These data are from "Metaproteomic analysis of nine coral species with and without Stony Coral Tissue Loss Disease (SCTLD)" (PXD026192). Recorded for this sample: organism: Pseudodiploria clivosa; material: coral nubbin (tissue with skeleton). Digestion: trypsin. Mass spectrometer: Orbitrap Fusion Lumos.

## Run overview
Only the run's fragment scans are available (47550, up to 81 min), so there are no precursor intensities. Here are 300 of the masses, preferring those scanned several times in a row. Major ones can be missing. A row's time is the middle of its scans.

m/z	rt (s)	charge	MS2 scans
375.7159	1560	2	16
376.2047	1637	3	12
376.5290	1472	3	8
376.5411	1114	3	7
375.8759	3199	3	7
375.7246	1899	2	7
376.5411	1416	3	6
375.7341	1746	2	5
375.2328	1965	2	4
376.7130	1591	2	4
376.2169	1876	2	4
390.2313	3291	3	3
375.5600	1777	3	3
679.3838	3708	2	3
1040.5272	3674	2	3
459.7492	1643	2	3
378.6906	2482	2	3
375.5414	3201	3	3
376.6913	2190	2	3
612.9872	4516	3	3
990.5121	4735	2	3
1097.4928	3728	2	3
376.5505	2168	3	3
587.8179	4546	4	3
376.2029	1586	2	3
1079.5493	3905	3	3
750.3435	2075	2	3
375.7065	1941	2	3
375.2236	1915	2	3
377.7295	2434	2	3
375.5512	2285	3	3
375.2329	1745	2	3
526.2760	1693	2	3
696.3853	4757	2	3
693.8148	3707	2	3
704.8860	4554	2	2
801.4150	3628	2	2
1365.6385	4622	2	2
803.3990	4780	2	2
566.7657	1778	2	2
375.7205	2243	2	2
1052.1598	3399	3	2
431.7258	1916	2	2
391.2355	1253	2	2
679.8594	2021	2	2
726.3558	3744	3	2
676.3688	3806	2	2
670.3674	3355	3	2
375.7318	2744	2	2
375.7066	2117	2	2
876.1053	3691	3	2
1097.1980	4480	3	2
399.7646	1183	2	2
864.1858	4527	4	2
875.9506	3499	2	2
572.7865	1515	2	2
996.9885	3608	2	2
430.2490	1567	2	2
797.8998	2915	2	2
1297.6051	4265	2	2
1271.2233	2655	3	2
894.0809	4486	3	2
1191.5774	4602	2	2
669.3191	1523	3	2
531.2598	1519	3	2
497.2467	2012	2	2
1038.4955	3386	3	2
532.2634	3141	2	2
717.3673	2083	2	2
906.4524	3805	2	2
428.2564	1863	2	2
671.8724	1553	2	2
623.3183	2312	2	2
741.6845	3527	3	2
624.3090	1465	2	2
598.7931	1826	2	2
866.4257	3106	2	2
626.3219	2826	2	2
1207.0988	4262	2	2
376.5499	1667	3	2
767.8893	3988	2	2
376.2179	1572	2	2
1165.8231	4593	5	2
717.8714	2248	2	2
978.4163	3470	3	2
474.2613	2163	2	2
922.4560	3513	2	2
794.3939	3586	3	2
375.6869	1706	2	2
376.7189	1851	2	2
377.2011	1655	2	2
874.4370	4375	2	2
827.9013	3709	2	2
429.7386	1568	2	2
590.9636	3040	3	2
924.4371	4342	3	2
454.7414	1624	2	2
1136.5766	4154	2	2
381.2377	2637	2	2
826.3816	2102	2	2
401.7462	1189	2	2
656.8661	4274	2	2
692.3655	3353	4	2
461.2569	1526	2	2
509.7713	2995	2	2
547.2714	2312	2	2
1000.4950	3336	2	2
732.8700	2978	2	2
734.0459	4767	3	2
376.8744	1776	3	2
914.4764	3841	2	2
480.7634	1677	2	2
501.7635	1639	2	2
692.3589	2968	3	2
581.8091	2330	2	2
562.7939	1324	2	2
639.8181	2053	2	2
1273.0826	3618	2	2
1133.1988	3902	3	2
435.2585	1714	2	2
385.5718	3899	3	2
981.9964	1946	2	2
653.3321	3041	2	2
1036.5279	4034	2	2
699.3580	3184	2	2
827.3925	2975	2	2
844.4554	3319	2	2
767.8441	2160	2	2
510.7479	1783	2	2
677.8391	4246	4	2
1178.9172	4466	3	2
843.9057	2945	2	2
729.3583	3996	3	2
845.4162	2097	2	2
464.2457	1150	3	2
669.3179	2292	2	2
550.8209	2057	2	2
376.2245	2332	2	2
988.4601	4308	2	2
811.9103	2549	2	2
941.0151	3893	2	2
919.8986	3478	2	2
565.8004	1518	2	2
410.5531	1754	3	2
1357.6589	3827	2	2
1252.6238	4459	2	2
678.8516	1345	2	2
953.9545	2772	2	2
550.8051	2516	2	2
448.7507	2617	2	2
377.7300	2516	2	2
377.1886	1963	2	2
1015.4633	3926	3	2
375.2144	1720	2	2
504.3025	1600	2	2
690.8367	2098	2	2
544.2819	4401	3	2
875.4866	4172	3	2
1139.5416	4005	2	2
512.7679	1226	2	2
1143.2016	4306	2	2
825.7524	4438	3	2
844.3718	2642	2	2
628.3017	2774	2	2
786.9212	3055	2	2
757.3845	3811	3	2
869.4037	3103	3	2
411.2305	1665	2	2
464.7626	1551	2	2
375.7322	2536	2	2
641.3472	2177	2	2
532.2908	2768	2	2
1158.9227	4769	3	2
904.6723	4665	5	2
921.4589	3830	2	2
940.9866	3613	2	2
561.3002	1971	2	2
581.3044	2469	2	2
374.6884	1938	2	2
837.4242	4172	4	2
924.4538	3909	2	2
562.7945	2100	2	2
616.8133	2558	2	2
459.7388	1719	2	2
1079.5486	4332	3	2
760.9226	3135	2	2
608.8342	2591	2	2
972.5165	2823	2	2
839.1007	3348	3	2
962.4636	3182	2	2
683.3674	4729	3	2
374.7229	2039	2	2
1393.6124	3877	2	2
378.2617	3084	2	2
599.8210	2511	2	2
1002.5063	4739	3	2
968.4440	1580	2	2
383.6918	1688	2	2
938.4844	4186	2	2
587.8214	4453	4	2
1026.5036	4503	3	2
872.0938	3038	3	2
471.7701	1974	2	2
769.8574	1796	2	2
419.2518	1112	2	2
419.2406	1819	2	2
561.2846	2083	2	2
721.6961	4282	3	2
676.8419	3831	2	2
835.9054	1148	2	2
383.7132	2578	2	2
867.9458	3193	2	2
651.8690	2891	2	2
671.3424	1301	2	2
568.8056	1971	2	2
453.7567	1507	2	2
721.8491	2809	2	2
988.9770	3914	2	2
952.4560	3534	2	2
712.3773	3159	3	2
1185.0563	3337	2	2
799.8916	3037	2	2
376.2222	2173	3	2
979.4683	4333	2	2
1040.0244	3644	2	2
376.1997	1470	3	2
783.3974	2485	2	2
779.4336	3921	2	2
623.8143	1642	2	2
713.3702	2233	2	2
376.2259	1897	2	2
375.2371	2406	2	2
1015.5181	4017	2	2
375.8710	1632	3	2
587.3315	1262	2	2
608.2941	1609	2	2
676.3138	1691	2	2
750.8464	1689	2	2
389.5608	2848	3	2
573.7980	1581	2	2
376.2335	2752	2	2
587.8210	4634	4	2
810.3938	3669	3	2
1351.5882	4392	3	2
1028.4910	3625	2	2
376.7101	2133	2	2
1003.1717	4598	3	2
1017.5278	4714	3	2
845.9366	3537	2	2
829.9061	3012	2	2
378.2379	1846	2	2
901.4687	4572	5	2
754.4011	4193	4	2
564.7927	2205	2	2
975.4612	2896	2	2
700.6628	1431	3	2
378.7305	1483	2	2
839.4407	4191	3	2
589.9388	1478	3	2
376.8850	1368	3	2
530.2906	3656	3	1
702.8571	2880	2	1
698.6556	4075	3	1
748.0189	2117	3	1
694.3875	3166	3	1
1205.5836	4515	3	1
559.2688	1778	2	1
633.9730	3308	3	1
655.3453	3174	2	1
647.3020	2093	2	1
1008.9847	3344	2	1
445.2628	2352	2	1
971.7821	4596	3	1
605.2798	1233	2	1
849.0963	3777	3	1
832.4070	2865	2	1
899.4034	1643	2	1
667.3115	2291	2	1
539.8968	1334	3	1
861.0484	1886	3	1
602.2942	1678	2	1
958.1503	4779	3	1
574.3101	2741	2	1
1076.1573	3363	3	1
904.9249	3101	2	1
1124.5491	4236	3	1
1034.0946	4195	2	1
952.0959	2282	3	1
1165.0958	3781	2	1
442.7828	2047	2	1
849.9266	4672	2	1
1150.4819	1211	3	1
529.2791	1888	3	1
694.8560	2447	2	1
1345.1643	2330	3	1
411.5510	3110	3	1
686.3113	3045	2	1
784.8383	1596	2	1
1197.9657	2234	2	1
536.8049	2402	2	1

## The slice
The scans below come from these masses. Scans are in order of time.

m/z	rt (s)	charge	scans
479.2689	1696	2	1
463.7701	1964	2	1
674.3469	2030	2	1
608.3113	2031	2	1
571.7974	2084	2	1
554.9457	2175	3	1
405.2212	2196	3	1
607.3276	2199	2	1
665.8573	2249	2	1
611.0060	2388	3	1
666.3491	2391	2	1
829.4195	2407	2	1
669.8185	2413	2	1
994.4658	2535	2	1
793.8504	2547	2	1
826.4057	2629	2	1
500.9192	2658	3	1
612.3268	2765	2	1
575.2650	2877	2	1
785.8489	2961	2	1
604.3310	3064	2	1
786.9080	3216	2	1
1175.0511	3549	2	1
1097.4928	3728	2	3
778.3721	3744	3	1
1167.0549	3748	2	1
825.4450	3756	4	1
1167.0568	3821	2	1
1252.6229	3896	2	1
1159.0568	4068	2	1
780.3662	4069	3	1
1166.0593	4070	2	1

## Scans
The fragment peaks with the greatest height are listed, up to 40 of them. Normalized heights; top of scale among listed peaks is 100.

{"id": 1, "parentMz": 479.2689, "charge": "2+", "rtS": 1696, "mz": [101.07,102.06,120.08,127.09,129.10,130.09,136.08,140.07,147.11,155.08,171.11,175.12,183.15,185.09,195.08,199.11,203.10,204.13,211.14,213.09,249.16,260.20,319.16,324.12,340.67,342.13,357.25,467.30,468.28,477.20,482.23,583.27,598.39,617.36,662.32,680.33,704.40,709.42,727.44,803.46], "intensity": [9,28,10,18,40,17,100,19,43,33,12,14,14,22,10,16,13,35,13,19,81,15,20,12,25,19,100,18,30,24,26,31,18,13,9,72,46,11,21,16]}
Assigned peaks: 147.11 = y1 +K, 260.20 = y2 +L, 357.25 = y3 +P, 598.39 = y5 +LQ, 727.44 = y6 +E, 129.10 = y1-H2O, 130.09 = y1-NH3, 467.30 = y4-H2O, 468.28 = y4-NH3, 709.42 = y6-H2O, 213.09 = b2-H2O, 342.13 = b3-H2O, 583.27 = b5-H2O, 680.33 = b6-H2O, 102.06 = a1, 203.10 = a2, 101.07 = immonium Q
Putative IDs: {"ETELQPLK": "99%"}

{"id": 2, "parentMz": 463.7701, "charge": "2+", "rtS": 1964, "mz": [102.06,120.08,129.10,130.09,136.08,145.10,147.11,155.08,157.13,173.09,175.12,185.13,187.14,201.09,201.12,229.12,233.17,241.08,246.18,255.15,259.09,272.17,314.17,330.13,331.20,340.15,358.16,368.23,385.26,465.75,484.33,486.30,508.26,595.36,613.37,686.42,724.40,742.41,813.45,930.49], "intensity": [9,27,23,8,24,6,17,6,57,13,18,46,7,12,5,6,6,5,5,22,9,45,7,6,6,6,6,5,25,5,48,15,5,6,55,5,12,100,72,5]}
Assigned peaks: 175.12 = y1 +R, 272.17 = y2 +P, 385.26 = y3 +L, 484.33 = y4 +V, 613.37 = y5 +E, 742.41 = y6 +E, 813.45 = y7 +A, 185.13 = b2 +LA, 314.17 = b3 +E, 255.15 = y2-NH3, 368.23 = y3-NH3, 595.36 = y5-H2O, 724.40 = y6-H2O, 157.13 = a2, 173.09 = internal AE-CO, 201.09 = internal AE, 201.12 = internal EV-CO, 229.12 = internal EV, 241.08 = internal EE-H2O, 259.09 = internal EE, 330.13 = internal AEE, 340.15 = internal EEV-H2O, 358.16 = internal EEV, 102.06 = immonium E
Putative IDs: {"LAEEVLPR": "99%"}

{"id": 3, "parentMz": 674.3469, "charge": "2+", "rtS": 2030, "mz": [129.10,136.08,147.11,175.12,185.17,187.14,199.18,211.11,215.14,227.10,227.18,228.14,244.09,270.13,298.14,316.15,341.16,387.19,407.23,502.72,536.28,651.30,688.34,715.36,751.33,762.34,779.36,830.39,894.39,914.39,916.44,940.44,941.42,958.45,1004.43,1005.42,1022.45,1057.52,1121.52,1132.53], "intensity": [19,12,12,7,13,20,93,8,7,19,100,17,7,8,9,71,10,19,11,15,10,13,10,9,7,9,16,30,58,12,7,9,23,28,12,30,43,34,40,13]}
Assigned peaks: 147.11 = y1 +K, 407.23 = y3 +M[Oxidation]L, 536.28 = y4 +E, 651.30 = y5 +D, 779.36 = y6 +Q, 894.39 = y7 +N[Deamidated], 1022.45 = y8 +Q, 1121.52 = y9 +V, 227.18 = b2 +LL, 129.10 = y1-H2O, 715.36 = y6-CH4SO, 762.34 = y6-NH3, 830.39 = y7-CH4SO, 958.45 = y8-CH4SO, 1004.43 = y8-H2O, 1005.42 = y8-NH3, 502.72 = y8-H2O^2, 1057.52 = y9-CH4SO, 199.18 = a2, 228.14 = internal VQ, 244.09 = internal QN[Deamidated]
Putative IDs: {"LLVQN[Deamidated]QDEM[Oxidation]LK": "99%"}

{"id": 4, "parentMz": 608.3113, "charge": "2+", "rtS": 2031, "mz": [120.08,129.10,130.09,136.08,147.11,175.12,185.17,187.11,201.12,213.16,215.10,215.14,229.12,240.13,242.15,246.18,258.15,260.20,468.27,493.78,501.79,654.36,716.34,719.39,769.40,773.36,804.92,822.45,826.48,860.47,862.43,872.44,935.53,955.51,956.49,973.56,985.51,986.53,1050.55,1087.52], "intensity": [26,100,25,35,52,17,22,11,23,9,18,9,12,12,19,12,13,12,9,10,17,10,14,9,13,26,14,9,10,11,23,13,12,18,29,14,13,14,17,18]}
Assigned peaks: 147.11 = y1 +K, 956.49 = y7, 1087.52 = y8 +M, 129.10 = y1-H2O, 130.09 = y1-NH3, 258.15 = y2-H2O, 120.08 = immonium F, 136.08 = immonium Y
Putative IDs: {"KMYEQFLEK": "90%"}

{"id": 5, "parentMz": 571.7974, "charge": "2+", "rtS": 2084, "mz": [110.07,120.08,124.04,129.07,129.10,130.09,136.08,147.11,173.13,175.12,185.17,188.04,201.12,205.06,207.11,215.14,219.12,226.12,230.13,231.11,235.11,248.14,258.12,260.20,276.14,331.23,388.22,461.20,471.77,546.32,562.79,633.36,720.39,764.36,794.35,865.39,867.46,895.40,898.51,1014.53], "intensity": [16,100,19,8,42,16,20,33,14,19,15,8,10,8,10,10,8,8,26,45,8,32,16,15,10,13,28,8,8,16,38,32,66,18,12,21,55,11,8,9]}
Assigned peaks: 147.11 = y1 +K, 260.20 = y2 +L, 331.23 = y3 +A, 546.32 = y5 +SQ, 633.36 = y6 +S, 720.39 = y7 +S, 867.46 = y8 +F, 1014.53 = y9 +F, 276.14 = b2 +QF, 129.10 = y1-H2O, 130.09 = y1-NH3, 258.12 = b2-H2O, 794.35 = b7-H2O, 865.39 = b8-H2O, 248.14 = a2, 562.79 = p-H2O^2, 207.11 = internal FS-CO, 235.11 = internal FS, 120.08 = immonium F
Putative IDs: {"QFFSSSQALK": "99%"}

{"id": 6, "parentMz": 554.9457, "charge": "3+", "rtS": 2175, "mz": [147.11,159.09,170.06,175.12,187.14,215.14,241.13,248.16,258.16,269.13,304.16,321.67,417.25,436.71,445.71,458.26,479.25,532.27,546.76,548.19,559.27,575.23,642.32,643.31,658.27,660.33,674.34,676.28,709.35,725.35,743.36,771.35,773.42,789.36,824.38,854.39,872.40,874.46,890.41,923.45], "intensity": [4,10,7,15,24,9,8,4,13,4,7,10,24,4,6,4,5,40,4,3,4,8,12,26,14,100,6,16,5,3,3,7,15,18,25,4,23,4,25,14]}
Assigned peaks: 660.33 = y6, 773.42 = y7 +I, 874.46 = y8 +T, 674.34 = b6, 789.36 = b7 +D, 890.41 = b8 +T, 642.32 = y6-H2O, 643.31 = y6-NH3, 321.67 = y6-H2O^2, 559.27 = b5-H2O, 771.35 = b7-H2O, 872.40 = b8-H2O, 187.14 = internal TI-CO, 215.14 = internal TI
Putative IDs: {"NLAMFPDTIPRVDSS": "90%"}

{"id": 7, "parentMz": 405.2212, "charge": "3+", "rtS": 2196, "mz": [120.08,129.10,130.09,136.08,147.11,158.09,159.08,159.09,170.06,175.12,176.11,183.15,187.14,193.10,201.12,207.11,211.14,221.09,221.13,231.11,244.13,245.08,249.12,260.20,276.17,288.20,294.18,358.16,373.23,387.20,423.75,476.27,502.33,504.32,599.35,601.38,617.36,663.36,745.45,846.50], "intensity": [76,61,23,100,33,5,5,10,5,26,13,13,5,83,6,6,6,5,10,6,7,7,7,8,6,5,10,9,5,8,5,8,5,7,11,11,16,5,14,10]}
Assigned peaks: 147.11 = y1 +K, 260.20 = y2 +L, 187.14 = y3^2 +L, 502.33 = y4 +E, 617.36 = y5 +D, 745.45 = y6 +K, 373.23 = y6^2, 846.50 = y7 +T, 423.75 = y7^2, 221.09 = b2 +GY, 129.10 = y1-H2O, 130.09 = y1-NH3, 599.35 = y5-H2O, 193.10 = a2, 221.13 = internal FT-CO, 231.11 = internal FT-H2O, 244.13 = internal KD, 245.08 = internal DE, 249.12 = internal FT, 358.16 = internal DEL, 120.08 = immonium F, 136.08 = immonium Y
Putative IDs: {"GYFTKDELLK": "99%"}

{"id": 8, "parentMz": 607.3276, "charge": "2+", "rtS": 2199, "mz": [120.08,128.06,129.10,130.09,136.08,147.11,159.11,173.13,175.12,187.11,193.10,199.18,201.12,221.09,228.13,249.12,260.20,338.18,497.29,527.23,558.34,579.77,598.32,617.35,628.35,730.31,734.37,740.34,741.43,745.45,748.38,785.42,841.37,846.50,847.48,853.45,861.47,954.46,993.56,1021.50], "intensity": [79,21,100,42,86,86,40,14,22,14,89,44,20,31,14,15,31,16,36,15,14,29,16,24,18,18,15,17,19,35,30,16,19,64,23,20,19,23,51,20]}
Same neutral mass as scan 7, in a different charge state and at about the same time. The peaks in common include that scan's b2, y1, y2, y5, y6 and y7.
Assigned peaks: 147.11 = y1 +K, 260.20 = y2 +L, 617.35 = y5 +DEL, 745.45 = y6 +K, 846.50 = y7 +T, 993.56 = y8 +F, 497.29 = y8^2, 221.09 = b2 +GY, 841.37 = b7, 954.46 = b8 +L, 129.10 = y1-H2O, 130.09 = y1-NH3, 193.10 = a2, 598.32 = p-H2O^2, 249.12 = internal FT, 120.08 = immonium F, 136.08 = immonium Y
Putative IDs: {"GYFTKDELLK": "99%"}

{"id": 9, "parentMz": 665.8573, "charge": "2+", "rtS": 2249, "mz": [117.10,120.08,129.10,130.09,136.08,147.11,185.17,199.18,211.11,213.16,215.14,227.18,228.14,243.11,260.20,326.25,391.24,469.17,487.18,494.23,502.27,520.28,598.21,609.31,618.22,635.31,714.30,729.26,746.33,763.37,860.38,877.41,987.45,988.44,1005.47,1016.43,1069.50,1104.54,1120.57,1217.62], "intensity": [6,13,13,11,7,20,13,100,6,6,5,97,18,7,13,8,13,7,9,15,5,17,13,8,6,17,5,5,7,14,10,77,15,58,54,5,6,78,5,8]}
Compared with scan 3, this peptide measures about 16.98 Da lighter. Recurring here: scan 3's b2 and y1. Moved by the same mass: that scan's y7 to 877.41, y8 to 1005.47, y9 to 1104.54.
Assigned peaks: 147.11 = y1 +K, 260.20 = y2 +L, 391.24 = y3 +M, 520.28 = y4 +E, 635.31 = y5 +D, 763.37 = y6 +Q, 877.41 = y7 +N, 1005.47 = y8 +Q, 1104.54 = y9 +V, 1217.62 = y10 +L, 609.31 = y10^2, 227.18 = b2 +LL, 326.25 = b3 +V, 129.10 = y1-H2O, 130.09 = y1-NH3, 502.27 = y4-H2O, 746.33 = y6-NH3, 860.38 = y7-NH3, 987.45 = y8-H2O, 988.44 = y8-NH3, 494.23 = y8-H2O^2, 199.18 = a2, 185.17 = internal LV-CO, 213.16 = internal LV, 228.14 = internal VQ, 243.11 = internal QN, 487.18 = internal NQDE
Putative IDs: {"LLVQNQDEMLK": "99%"}

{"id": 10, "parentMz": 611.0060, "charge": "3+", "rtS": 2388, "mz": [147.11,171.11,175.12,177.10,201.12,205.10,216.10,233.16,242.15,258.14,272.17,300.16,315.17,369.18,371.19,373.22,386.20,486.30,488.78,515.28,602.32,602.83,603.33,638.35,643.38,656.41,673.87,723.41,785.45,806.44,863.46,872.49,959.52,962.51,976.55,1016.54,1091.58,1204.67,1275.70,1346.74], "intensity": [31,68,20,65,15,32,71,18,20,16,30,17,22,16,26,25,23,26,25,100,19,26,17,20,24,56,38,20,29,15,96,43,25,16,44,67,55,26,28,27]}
Assigned peaks: 147.11 = y1 +K, 515.28 = y5, 643.38 = y6 +K, 806.44 = y7 +Y, 863.46 = y8 +G, 976.55 = y9 +L, 488.78 = y9^2, 1091.58 = y10 +D, 1204.67 = y11 +L, 1275.70 = y12 +A, 638.35 = y12^2, 1346.74 = y13 +A, 673.87 = y13^2, 723.41 = y14^2 +V, 171.11 = b2 +VA, 258.14 = b3 +S, 386.20 = b4 +Q, 959.52 = y9-NH3, 369.18 = b4-NH3, 216.10 = internal SQ, 242.15 = internal VAA, 300.16 = internal ALD, 315.17 = internal SQV, 371.19 = internal AALD
Putative IDs: {"VASQVAALDLGYKPGVDK": "99%"}

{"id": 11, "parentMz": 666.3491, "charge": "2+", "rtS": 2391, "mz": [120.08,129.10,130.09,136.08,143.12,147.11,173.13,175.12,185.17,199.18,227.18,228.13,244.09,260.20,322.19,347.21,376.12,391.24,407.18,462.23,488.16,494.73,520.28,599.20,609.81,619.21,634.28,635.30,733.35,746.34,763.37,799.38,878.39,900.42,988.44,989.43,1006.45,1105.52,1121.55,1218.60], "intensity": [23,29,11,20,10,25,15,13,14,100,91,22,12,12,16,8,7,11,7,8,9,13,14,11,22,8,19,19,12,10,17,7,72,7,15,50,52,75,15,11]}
Relative to scan 9, this peptide measures about 0.98 Da heavier. Shared peaks include scan 9's b2, y1, y2, y3, y4 and y6. Moved by the same mass, divided by the ion's charge: scan 9's y7 to 878.39, y8 to 1006.45, y9 to 1105.52, y10 to 1218.60, y10^2 to 609.81.
Assigned peaks: 147.11 = y1 +K, 260.20 = y2 +L, 391.24 = y3 +M, 520.28 = y4 +E, 763.37 = y6 +QD, 878.39 = y7 +N[Deamidated], 1006.45 = y8 +Q, 1105.52 = y9 +V, 1218.60 = y10 +L, 609.81 = y10^2, 227.18 = b2 +LL, 129.10 = y1-H2O, 130.09 = y1-NH3, 746.34 = y6-NH3, 988.44 = y8-H2O, 989.43 = y8-NH3, 494.73 = y8-H2O^2, 199.18 = a2, 228.13 = internal VQ, 244.09 = internal QN[Deamidated], 376.12 = internal DEM, 488.16 = internal N[Deamidated]QDE
Putative IDs: {"LLVQN[Deamidated]QDEMLK": "99%"}

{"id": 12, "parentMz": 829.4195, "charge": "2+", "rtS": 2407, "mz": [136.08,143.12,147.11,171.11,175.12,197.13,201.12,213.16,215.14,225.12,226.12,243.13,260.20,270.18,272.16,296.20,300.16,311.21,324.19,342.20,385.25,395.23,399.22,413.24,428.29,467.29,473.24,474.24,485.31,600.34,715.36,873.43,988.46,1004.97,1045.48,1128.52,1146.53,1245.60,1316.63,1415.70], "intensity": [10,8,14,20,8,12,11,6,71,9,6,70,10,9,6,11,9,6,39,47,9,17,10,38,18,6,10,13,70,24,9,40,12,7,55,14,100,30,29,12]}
Assigned peaks: 147.11 = y1 +K, 260.20 = y2 +L, 428.29 = y4 +PA, 485.31 = y5 +G, 600.34 = y6 +D, 715.36 = y7 +N[Deamidated], 873.43 = y9 +GT, 988.46 = y10 +D, 1045.48 = y11 +G, 1146.53 = y12 +T, 1245.60 = y13 +V, 1316.63 = y14 +A, 1415.70 = y15 +V, 243.13 = b2 +EI, 342.20 = b3 +V, 413.24 = b4 +A, 1128.52 = y12-H2O, 225.12 = b2-H2O, 324.19 = b3-H2O, 395.23 = b4-H2O, 215.14 = a2, 385.25 = a4, 143.12 = internal VA-CO, 171.11 = internal VA, 201.12 = internal VT, 213.16 = internal IV, 226.12 = internal GPA, 270.18 = internal VAV, 272.16 = internal AVT
Putative IDs: {"EIVAVTGDGTN[Deamidated]DGPALK": "99%"}

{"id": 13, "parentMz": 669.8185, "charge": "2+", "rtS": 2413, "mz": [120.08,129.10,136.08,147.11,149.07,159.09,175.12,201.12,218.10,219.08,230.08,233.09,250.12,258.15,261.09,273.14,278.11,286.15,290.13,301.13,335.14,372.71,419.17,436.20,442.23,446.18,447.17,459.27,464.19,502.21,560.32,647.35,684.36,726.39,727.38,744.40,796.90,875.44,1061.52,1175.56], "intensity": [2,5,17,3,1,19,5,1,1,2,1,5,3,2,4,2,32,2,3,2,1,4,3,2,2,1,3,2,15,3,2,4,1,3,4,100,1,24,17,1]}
Assigned peaks: 175.12 = y1 +R, 459.27 = y4 +GVQ, 560.32 = y5 +T, 647.35 = y6 +S, 744.40 = y7 +P, 372.71 = y7^2, 875.44 = y8 +M, 1061.52 = y9 +W, 1175.56 = y10 +N, 278.11 = b2 +YN, 464.19 = b3 +W, 286.15 = y2-NH3, 726.39 = y7-H2O, 727.38 = y7-NH3, 261.09 = b2-NH3, 446.18 = b3-H2O, 447.17 = b3-NH3, 250.12 = a2, 436.20 = a3, 258.15 = internal TGV, 273.14 = internal NW-CO, 301.13 = internal NW, 442.23 = internal PSTGV, 502.21 = internal WMPS, 136.08 = immonium Y, 159.09 = immonium W
Putative IDs: {"YNWMPSTGVQR": "99%"}

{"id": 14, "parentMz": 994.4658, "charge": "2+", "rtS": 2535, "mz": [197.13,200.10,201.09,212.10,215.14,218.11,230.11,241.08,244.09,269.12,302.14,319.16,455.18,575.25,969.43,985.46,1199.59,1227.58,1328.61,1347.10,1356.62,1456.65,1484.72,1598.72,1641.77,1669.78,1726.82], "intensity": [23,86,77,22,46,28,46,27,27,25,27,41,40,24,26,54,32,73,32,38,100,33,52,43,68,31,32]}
Assigned peaks: 218.11 = y2 +QA, 319.16 = y3 +T, 985.46 = b8, 1227.58 = b10 +LE, 1356.62 = b11 +E, 1484.72 = b12 +Q, 1598.72 = b14 +GG, 1669.78 = b15 +A, 200.10 = y2-H2O, 201.09 = y2-NH3, 302.14 = y3-NH3, 455.18 = b4-H2O, 215.14 = a2, 1199.59 = a10, 1641.77 = a15, 212.10 = internal TQ-H2O, 230.11 = internal TQ, 244.09 = internal NE
Putative IDs: {"ELDDLNERLEEQGGATQA": "90%"}

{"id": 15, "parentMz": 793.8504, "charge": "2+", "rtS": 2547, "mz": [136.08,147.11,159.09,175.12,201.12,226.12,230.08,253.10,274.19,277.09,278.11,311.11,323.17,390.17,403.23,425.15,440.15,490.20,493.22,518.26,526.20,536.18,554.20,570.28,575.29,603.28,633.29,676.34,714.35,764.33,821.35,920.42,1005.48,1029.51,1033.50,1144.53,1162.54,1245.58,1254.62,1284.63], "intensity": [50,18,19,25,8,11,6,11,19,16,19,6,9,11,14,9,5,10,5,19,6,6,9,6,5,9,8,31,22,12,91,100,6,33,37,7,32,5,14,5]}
Assigned peaks: 175.12 = y1 +R, 274.19 = y2 +V, 403.23 = y3 +E, 518.26 = y4 +N[Deamidated], 633.29 = y5 +D, 764.33 = y6 +M, 821.35 = y7 +G, 920.42 = y8 +V, 1033.50 = y9 +I, 1162.54 = y10 +E, 278.11 = b3 +GGY, 425.15 = b4 +M[Oxidation], 554.20 = b5 +E, 1144.53 = y10-H2O, 1245.58 = y11-CH4SO, 490.20 = b5-CH4SO, 536.18 = b5-H2O, 603.28 = b6-CH4SO, 526.20 = a5, 277.09 = internal M[Oxidation]E, 311.11 = internal YM[Oxidation], 390.17 = internal M[Oxidation]EI, 440.15 = internal YM[Oxidation]E, 136.08 = immonium Y
Putative IDs: {"GGYM[Oxidation]EIVGMDN[Deamidated]EVR": "99%"}

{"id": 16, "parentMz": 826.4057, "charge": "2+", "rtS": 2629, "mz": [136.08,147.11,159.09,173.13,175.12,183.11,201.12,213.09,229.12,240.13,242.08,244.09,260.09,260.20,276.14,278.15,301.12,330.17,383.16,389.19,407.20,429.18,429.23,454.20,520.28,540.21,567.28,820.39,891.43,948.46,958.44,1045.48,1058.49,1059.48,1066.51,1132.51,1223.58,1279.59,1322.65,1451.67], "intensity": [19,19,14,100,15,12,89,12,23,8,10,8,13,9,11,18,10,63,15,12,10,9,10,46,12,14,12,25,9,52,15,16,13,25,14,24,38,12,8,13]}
Assigned peaks: 147.11 = y1 +K, 278.15 = y2 +M, 407.20 = y3 +E, 520.28 = y4 +I, 820.39 = y7 +GNE, 891.43 = y8 +A, 948.46 = y9 +G, 1223.58 = y11 +FQ, 1322.65 = y12 +V, 1451.67 = y13 +E, 201.12 = b2 +TV, 330.17 = b3 +E, 429.23 = b4 +V, 1132.51 = b11, 389.19 = y3-H2O, 1058.49 = y10-H2O, 1059.48 = y10-NH3, 183.11 = b2-H2O, 173.13 = a2, 229.12 = internal VE, 244.09 = internal NE, 276.14 = internal FQ, 301.12 = internal GNE
Putative IDs: {"TVEVFQGAGNEIEMK": "99%"}

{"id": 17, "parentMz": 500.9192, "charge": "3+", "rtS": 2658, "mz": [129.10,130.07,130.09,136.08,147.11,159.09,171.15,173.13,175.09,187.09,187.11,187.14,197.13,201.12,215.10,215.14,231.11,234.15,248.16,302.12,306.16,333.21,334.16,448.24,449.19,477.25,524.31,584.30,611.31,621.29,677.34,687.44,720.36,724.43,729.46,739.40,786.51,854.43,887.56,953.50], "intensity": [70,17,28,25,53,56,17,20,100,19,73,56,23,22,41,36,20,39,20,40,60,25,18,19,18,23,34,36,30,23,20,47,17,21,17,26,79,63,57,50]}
Assigned peaks: 147.11 = y1 +K, 234.15 = y2 +S, 333.21 = y3 +V, 448.24 = y4 +N[Deamidated], 611.31 = y5 +Y, 739.40 = y6 +K, 854.43 = y7 +D, 953.50 = y8 +V, 477.25 = y8^2, 584.30 = y10^2 +DV, 677.34 = y11^2 +W, 334.16 = b2 +FW, 449.19 = b3 +D, 129.10 = y1-H2O, 130.09 = y1-NH3, 306.16 = a2, 187.11 = internal VS, 215.10 = internal DV, 302.12 = internal WD, 136.08 = immonium Y, 159.09 = immonium W
Putative IDs: {"FWDVVDKYN[Deamidated]VSK": "99%"}

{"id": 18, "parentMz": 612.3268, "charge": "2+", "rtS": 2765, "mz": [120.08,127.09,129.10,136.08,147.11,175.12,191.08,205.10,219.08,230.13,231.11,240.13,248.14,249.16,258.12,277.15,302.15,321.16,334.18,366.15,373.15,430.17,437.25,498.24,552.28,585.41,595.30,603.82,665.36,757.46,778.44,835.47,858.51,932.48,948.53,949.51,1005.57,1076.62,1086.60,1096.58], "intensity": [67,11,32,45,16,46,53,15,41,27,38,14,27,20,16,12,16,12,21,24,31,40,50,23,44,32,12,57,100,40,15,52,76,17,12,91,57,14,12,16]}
Assigned peaks: 175.12 = y1 +R, 585.41 = y5, 757.46 = y7 +GD, 858.51 = y8 +T, 1005.57 = y9 +F, 1076.62 = y10 +A, 219.08 = b2 +M[Oxidation]A, 366.15 = b3 +F, 302.15 = b3-CH4SO, 191.08 = a2, 603.82 = p-NH3^2, 120.08 = immonium F
Putative IDs: {"M[Oxidation]AFTGDALIIR": "50%", "M[Oxidation]AFTGDALLIR": "50%"}
Leucine and isoleucine cannot be told apart here.
Probable second peptide in the scan: QFNGLIDVYR/2 at m/z 612.82, with 437.25 = y3, 552.28 = y4, 665.36 = y5, 778.44 = y6, 835.47 = y7, 949.51 = y8, 1096.58 = y9

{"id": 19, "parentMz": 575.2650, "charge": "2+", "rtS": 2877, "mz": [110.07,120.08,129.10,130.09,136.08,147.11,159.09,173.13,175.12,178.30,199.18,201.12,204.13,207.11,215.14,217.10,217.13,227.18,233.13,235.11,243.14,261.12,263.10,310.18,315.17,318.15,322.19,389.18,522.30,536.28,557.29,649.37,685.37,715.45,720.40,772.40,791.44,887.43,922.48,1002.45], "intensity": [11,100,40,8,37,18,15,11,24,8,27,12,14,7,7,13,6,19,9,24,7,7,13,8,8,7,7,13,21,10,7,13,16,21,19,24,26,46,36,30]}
Assigned peaks: 175.12 = y1 +R, 322.19 = y2 +F, 522.30 = y4 +SL, 685.37 = y5 +Y, 772.40 = y6 +S, 887.43 = y7 +N[Deamidated], 1002.45 = y8 +D, 263.10 = b2 +FD, 235.11 = a2, 173.13 = internal SL-CO, 201.12 = internal SL, 120.08 = immonium F, 136.08 = immonium Y
Putative IDs: {"FDN[Deamidated]SYSLFR": "99%"}

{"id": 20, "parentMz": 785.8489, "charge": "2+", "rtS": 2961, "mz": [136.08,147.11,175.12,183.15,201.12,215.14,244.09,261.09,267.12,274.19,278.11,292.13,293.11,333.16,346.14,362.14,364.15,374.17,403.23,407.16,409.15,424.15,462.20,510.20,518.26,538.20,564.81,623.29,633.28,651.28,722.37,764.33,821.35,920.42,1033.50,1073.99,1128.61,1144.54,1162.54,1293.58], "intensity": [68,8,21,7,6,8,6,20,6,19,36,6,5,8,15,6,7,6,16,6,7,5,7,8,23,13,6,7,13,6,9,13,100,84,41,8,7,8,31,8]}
Relative to scan 15, the neutral mass is about 16.00 Da lighter. Shared peaks include that scan's y3, y4, y5, y6, y7, y8, y9 and y10. Moved by the same mass: that scan's b4 to 409.15, b5 to 538.20.
Assigned peaks: 175.12 = y1 +R, 274.19 = y2 +V, 403.23 = y3 +E, 518.26 = y4 +N[Deamidated], 633.28 = y5 +D, 764.33 = y6 +M, 821.35 = y7 +G, 920.42 = y8 +V, 1033.50 = y9 +I, 1162.54 = y10 +E, 1293.58 = y11 +M, 278.11 = b3 +GGY, 409.15 = b4 +M, 538.20 = b5 +E, 651.28 = b6 +I, 1144.54 = y10-H2O, 510.20 = a5, 623.29 = a6, 261.09 = internal ME, 374.17 = internal MEI, 424.15 = internal YME, 136.08 = immonium Y
Putative IDs: {"GGYMEIVGMDN[Deamidated]EVR": "99%"}

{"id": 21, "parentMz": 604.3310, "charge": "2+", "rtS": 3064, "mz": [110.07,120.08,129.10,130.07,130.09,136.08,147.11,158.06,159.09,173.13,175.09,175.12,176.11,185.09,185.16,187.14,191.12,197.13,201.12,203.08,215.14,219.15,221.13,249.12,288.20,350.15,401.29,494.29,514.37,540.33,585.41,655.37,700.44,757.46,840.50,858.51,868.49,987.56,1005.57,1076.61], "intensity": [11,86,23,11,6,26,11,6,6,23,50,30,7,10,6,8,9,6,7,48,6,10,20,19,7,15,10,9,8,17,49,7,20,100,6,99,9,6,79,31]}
Assigned peaks: 175.12 = y1 +R, 288.20 = y2 +I, 401.29 = y3 +I, 514.37 = y4 +L, 585.41 = y5 +A, 700.44 = y6 +D, 757.46 = y7 +G, 858.51 = y8 +T, 1005.57 = y9 +F, 1076.61 = y10 +A, 203.08 = b2 +MA, 350.15 = b3 +F, 840.50 = y8-H2O, 987.56 = y9-H2O, 494.29 = y9-H2O^2, 175.09 = a2, 221.13 = internal FT-CO, 249.12 = internal FT, 120.08 = immonium F
Putative IDs: {"MAFTGDALIIR": "50%", "MAFTGDALLIR": "50%"}
Leucine and isoleucine cannot be told apart here.

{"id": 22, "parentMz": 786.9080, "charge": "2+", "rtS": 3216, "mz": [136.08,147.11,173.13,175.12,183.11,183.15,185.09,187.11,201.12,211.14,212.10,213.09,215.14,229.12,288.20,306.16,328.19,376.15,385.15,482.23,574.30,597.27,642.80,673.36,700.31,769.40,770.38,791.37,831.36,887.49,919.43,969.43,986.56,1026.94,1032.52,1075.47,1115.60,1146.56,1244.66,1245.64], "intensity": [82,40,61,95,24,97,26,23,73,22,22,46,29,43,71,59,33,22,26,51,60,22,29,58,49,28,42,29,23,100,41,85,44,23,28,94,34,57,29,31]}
Assigned peaks: 175.12 = y1 +R, 306.16 = y2 +M, 791.37 = y6, 919.43 = y7 +Q, 1032.52 = y8 +L, 1146.56 = y9 +N, 229.12 = b2 +LD, 328.19 = b3 +V, 201.12 = a2
Putative IDs: {"LDVVNLQEQLDMR": "99%"}

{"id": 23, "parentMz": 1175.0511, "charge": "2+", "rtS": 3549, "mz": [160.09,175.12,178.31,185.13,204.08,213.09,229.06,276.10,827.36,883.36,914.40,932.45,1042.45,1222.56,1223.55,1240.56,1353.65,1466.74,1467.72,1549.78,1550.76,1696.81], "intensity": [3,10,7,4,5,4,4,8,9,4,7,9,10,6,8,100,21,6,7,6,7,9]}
Assigned peaks: 175.12 = y1 +R, 827.36 = y7, 914.40 = y8 +S, 1042.45 = y10 +GA, 1240.56 = y12 +PT, 1353.65 = y13 +L, 1466.74 = y14 +L, 185.13 = b2 +LA, 883.36 = b7, 1222.56 = y12-H2O, 1223.55 = y12-NH3, 1696.81 = y16-CH4SO, 932.45 = b8-CH4SO
Putative IDs: {"LAM[Oxidation]QEFM[Oxidation]LLPTGASSFSEAMR": "90%"}

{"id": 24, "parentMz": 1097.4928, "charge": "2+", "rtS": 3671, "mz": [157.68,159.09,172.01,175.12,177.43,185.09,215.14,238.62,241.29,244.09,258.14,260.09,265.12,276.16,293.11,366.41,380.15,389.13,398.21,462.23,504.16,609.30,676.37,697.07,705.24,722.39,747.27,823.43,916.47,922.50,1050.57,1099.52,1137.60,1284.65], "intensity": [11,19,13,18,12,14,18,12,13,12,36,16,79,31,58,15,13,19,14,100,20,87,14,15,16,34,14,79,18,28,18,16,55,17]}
Assigned peaks: 276.16 = y2 +EK, 462.23 = y3 +W, 609.30 = y4 +F, 722.39 = y5 +L, 823.43 = y6 +T, 922.50 = y7 +V, 1050.57 = y8 +Q, 1137.60 = y9 +S, 1284.65 = y10 +F, 293.11 = b2 +YE, 380.15 = b3 +S, 258.14 = y2-H2O, 265.12 = a2, 215.14 = internal TL, 260.09 = internal SGD, 389.13 = internal ESGD, 159.09 = immonium W
Putative IDs: {"YESGDEDNFSQVTLFWEK": "90%"}

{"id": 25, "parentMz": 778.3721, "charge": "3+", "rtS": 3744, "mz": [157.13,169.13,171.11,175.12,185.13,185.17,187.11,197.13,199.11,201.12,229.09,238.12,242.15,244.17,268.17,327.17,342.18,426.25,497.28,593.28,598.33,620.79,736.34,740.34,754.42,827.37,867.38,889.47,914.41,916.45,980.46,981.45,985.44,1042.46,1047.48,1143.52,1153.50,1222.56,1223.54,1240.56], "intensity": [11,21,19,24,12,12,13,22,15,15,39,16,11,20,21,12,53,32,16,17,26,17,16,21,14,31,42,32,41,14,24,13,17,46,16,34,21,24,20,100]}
Against scan 23, this peptide measures about 15.99 Da lighter. The peaks in common include scan 23's b2, y1, y7, y8, y10 and y12. Shifted by that mass: scan 23's b7 to 867.38.
Assigned peaks: 175.12 = y1 +R, 593.28 = y5, 740.34 = y6 +F, 827.37 = y7 +S, 914.41 = y8 +S, 985.44 = y9 +A, 1042.46 = y10 +G, 1143.52 = y11 +T, 1240.56 = y12 +P, 620.79 = y12^2, 185.13 = b2 +LA, 736.34 = b6, 867.38 = b7 +M, 980.46 = b8 +L, 1222.56 = y12-H2O, 1223.54 = y12-NH3, 268.17 = b3-CH4SO, 157.13 = a2, 171.11 = internal PT-CO, 199.11 = internal PT, 327.17 = internal PTGA
Putative IDs: {"LAM[Oxidation]QEFMLLPTGASSFSEAMR": "90%", "LAMQEFM[Oxidation]LLPTGASSFSEAMR": "10%"}
The site of the modification is ambiguous.

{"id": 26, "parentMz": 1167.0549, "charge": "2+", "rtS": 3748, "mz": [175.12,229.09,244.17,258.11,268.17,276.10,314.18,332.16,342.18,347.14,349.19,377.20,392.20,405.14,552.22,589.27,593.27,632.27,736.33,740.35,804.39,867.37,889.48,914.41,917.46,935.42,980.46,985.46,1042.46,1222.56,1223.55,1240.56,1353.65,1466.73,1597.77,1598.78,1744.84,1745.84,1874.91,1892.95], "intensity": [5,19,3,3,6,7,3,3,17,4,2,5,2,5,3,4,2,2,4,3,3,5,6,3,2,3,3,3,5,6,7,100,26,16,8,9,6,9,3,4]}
Same neutral mass as scan 25, at another charge and at about the same time. Shared peaks include that scan's b8, y1, y5, y6, y8, y9, y10 and y12.
Assigned peaks: 175.12 = y1 +R, 377.20 = y3 +AM, 593.27 = y5 +SE, 740.35 = y6 +F, 914.41 = y8 +SS, 985.46 = y9 +A, 1042.46 = y10 +G, 1240.56 = y12 +PT, 1353.65 = y13 +L, 1466.73 = y14 +L, 1597.77 = y15 +M, 1744.84 = y16 +F, 332.16 = b3 +LAM[Oxidation], 589.27 = b5 +QE, 736.33 = b6 +F, 867.37 = b7 +M, 980.46 = b8 +L, 1222.56 = y12-H2O, 1223.55 = y12-NH3, 268.17 = b3-CH4SO, 258.11 = internal QE, 276.10 = internal M[Oxidation]Q, 347.14 = internal AM[Oxidation]Q, 392.20 = internal FML, 405.14 = internal M[Oxidation]QE, 552.22 = internal M[Oxidation]QEF, 1598.78 = y15 isotope, 1745.84 = y16 isotope
Putative IDs: {"LAM[Oxidation]QEFMLLPTGASSFSEAMR": "99%"}

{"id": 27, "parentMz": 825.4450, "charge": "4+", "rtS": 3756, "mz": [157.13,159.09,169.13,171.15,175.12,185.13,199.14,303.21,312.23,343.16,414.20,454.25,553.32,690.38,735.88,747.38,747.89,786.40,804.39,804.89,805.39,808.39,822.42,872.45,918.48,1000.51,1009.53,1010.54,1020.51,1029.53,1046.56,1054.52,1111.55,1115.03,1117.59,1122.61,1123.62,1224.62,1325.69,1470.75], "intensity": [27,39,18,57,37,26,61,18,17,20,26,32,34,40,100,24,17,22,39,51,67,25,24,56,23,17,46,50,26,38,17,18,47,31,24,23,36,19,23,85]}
Assigned peaks: 175.12 = y1 +R, 553.32 = y4 +HQL, 690.38 = y5 +H, 1046.56 = y8 +QEV, 1117.59 = y9 +A, 1470.75 = y12 +PQQ, 735.88 = y12^2, 786.40 = y13^2 +T, 872.45 = y15^2 +TA, 1029.53 = y19^2, 199.14 = b2 +VV, 312.23 = b3 +I, 171.15 = a2, 157.13 = internal IA-CO, 185.13 = internal IA, 454.25 = internal PVWA, 159.09 = immonium W
Putative IDs: {"VVIAYEPVWAIGTGVTATPQQAQEVHHQLR": "90%"}

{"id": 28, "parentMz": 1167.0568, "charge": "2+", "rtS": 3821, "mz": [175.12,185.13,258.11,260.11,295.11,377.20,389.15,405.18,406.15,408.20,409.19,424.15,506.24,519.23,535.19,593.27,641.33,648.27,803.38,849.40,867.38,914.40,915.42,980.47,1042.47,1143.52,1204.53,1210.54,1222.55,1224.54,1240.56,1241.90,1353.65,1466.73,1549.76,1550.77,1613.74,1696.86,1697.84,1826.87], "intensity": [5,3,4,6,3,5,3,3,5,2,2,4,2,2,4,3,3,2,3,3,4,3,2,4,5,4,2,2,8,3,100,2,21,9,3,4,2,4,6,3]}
The same precursor as scan 26. A modification may sit on another residue here, which would move the fragments between the two sites. Recurring here: that scan's y1, y3, y5, y8, y10, y12, y13 and y14.
Assigned peaks: 175.12 = y1 +R, 377.20 = y3 +AM, 506.24 = y4 +E, 593.27 = y5 +S, 914.40 = y8 +SSF, 1042.47 = y10 +GA, 1143.52 = y11 +T, 1240.56 = y12 +P, 1353.65 = y13 +L, 1466.73 = y14 +L, 185.13 = b2 +LA, 867.38 = b7, 980.47 = b8 +L, 1222.55 = y12-H2O, 1549.76 = y15-CH4SO, 803.38 = b7-CH4SO, 258.11 = internal QE, 260.11 = internal MQ, 295.11 = internal FM[Oxidation], 389.15 = internal MQE, 405.18 = internal QEF, 406.15 = internal EFM[Oxidation]-H2O, 408.20 = internal FM[Oxidation]L, 424.15 = internal EFM[Oxidation], 1550.77 = y15-CH4SO isotope
Putative IDs: {"LAMQEFM[Oxidation]LLPTGASSFSEAMR": "60%", "LAM[Oxidation]QEFMLLPTGASSFSEAMR": "35%"}
The site of the modification is ambiguous.

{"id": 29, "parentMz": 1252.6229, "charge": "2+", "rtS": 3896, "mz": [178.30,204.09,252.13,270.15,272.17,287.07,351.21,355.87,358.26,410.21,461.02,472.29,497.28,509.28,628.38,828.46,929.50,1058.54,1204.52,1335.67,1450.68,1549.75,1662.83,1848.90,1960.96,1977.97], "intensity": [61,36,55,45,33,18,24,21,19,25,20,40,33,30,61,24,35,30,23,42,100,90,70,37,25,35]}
Assigned peaks: 272.17 = y2 +PR, 472.29 = y4 +SL, 628.38 = y6 +GV, 828.46 = y8 +AE, 929.50 = y9 +T, 1058.54 = y10 +E, 1335.67 = y12 +NY, 1450.68 = y13 +D, 1549.75 = y14 +V, 1662.83 = y15 +L, 1848.90 = y16 +W, 1977.97 = y17 +Q[Deamidated], 1960.96 = y17-NH3, 410.21 = b5-H2O, 509.28 = b6-H2O, 252.13 = internal PAT-H2O, 270.15 = internal PAT
Putative IDs: {"ASPATVQ[Deamidated]WLVDNYETAEGVSLPR": "80%", "ASPATVQWLVDNYETAEGVSLPR via the M+1 peak": "10%"}
A deamidated peptide is hard to tell from a heavier isotope of the unmodified one.

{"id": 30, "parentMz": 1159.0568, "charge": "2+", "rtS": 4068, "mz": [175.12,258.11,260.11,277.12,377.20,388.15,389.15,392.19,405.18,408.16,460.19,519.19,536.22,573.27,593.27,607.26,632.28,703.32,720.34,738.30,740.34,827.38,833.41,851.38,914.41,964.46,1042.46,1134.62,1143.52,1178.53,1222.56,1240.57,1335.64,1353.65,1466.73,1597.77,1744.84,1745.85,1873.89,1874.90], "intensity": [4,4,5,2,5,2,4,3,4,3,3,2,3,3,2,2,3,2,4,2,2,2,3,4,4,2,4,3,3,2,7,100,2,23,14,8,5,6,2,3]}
Compared with scan 25, the neutral mass is about 16.00 Da lighter. Shared peaks include that scan's y1, y5, y6, y7, y8, y10, y11 and y12. Shifted by that mass: scan 25's b6 to 720.34, b7 to 851.38, b8 to 964.46.
Assigned peaks: 175.12 = y1 +R, 377.20 = y3 +AM, 593.27 = y5 +SE, 740.34 = y6 +F, 827.38 = y7 +S, 914.41 = y8 +S, 1042.46 = y10 +GA, 1143.52 = y11 +T, 1240.57 = y12 +P, 1353.65 = y13 +L, 1466.73 = y14 +L, 1597.77 = y15 +M, 1744.84 = y16 +F, 1873.89 = y17 +E, 573.27 = b5, 720.34 = b6 +F, 851.38 = b7 +M, 964.46 = b8 +L, 1222.56 = y12-H2O, 1335.64 = y13-H2O, 703.32 = b6-NH3, 258.11 = internal QE, 260.11 = internal MQ, 277.12 = internal EF, 389.15 = internal MQE, 405.18 = internal QEF, 408.16 = internal EFM, 460.19 = internal AMQE, 536.22 = internal MQEF, 1745.85 = y16 isotope, 1874.90 = y17 isotope
Putative IDs: {"LAMQEFMLLPTGASSFSEAMR": "99%"}

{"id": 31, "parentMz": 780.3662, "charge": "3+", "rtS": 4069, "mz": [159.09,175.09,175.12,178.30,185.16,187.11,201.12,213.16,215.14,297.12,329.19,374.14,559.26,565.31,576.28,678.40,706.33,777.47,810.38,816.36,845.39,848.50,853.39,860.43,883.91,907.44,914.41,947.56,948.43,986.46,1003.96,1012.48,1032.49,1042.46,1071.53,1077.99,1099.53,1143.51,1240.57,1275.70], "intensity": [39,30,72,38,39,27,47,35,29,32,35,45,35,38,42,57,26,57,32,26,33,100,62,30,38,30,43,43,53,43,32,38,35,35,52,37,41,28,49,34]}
Assigned peaks: no ion series assigned
Putative IDs: none found

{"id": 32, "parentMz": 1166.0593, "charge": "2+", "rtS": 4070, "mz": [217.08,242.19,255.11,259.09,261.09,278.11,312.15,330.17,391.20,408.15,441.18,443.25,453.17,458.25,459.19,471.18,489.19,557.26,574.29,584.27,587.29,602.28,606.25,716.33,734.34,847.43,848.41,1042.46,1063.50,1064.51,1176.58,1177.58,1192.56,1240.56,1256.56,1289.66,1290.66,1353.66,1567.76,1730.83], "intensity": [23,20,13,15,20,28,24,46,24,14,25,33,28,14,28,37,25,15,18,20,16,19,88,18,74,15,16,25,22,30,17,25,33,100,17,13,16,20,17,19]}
Assigned peaks: 1042.46 = y10, 1240.56 = y12 +PT, 1353.66 = y13 +L, 587.29 = b5, 734.34 = b6 +F, 1289.66 = b11, 1290.66 = b11 isotope
Putative IDs: {"LAMQE[Methyl]FMLLPTGASSFSEAMR": "25%", "something unlisted": "75%"}

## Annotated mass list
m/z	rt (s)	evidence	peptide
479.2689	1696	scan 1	ETELQPLK
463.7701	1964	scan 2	LAEEVLPR
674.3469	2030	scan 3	LLVQN[Deamidated]QDEM[Oxidation]LK
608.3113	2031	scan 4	KMYEQFLEK
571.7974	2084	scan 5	QFFSSSQALK
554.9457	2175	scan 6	NLAMFPDTIPRVDSS
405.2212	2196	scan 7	GYFTKDELLK
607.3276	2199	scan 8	GYFTKDELLK
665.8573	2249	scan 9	LLVQNQDEMLK
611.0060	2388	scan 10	VASQVAALDLGYKPGVDK
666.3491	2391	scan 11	LLVQN[Deamidated]QDEMLK
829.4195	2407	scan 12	EIVAVTGDGTN[Deamidated]DGPALK
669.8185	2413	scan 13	YNWMPSTGVQR
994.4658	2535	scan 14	ELDDLNERLEEQGGATQA
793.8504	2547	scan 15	GGYM[Oxidation]EIVGMDN[Deamidated]EVR
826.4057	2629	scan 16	TVEVFQGAGNEIEMK
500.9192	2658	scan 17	FWDVVDKYN[Deamidated]VSK
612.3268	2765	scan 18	M[Oxidation]AFTGDALIIR (I or L uncertain)
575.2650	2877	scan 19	FDN[Deamidated]SYSLFR
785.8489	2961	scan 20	GGYMEIVGMDN[Deamidated]EVR
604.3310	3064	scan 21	MAFTGDALIIR (I or L uncertain)
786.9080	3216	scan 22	LDVVNLQEQLDMR
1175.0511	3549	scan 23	LAM[Oxidation]QEFM[Oxidation]LLPTGASSFSEAMR
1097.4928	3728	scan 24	YESGDEDNFSQVTLFWEK
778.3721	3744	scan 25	LAM[Oxidation]QEFMLLPTGASSFSEAMR (site uncertain)
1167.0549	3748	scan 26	LAM[Oxidation]QEFMLLPTGASSFSEAMR
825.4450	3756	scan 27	VVIAYEPVWAIGTGVTATPQQAQEVHHQLR
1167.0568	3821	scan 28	LAMQEFM[Oxidation]LLPTGASSFSEAMR (site uncertain)
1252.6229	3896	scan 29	ASPATVQ[Deamidated]WLVDNYETAEGVSLPR (uncertain)
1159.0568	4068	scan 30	LAMQEFMLLPTGASSFSEAMR
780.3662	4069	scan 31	unknown
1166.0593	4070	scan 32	LAMQE[Methyl]FMLLPTGASSFSEAMR (only a guess)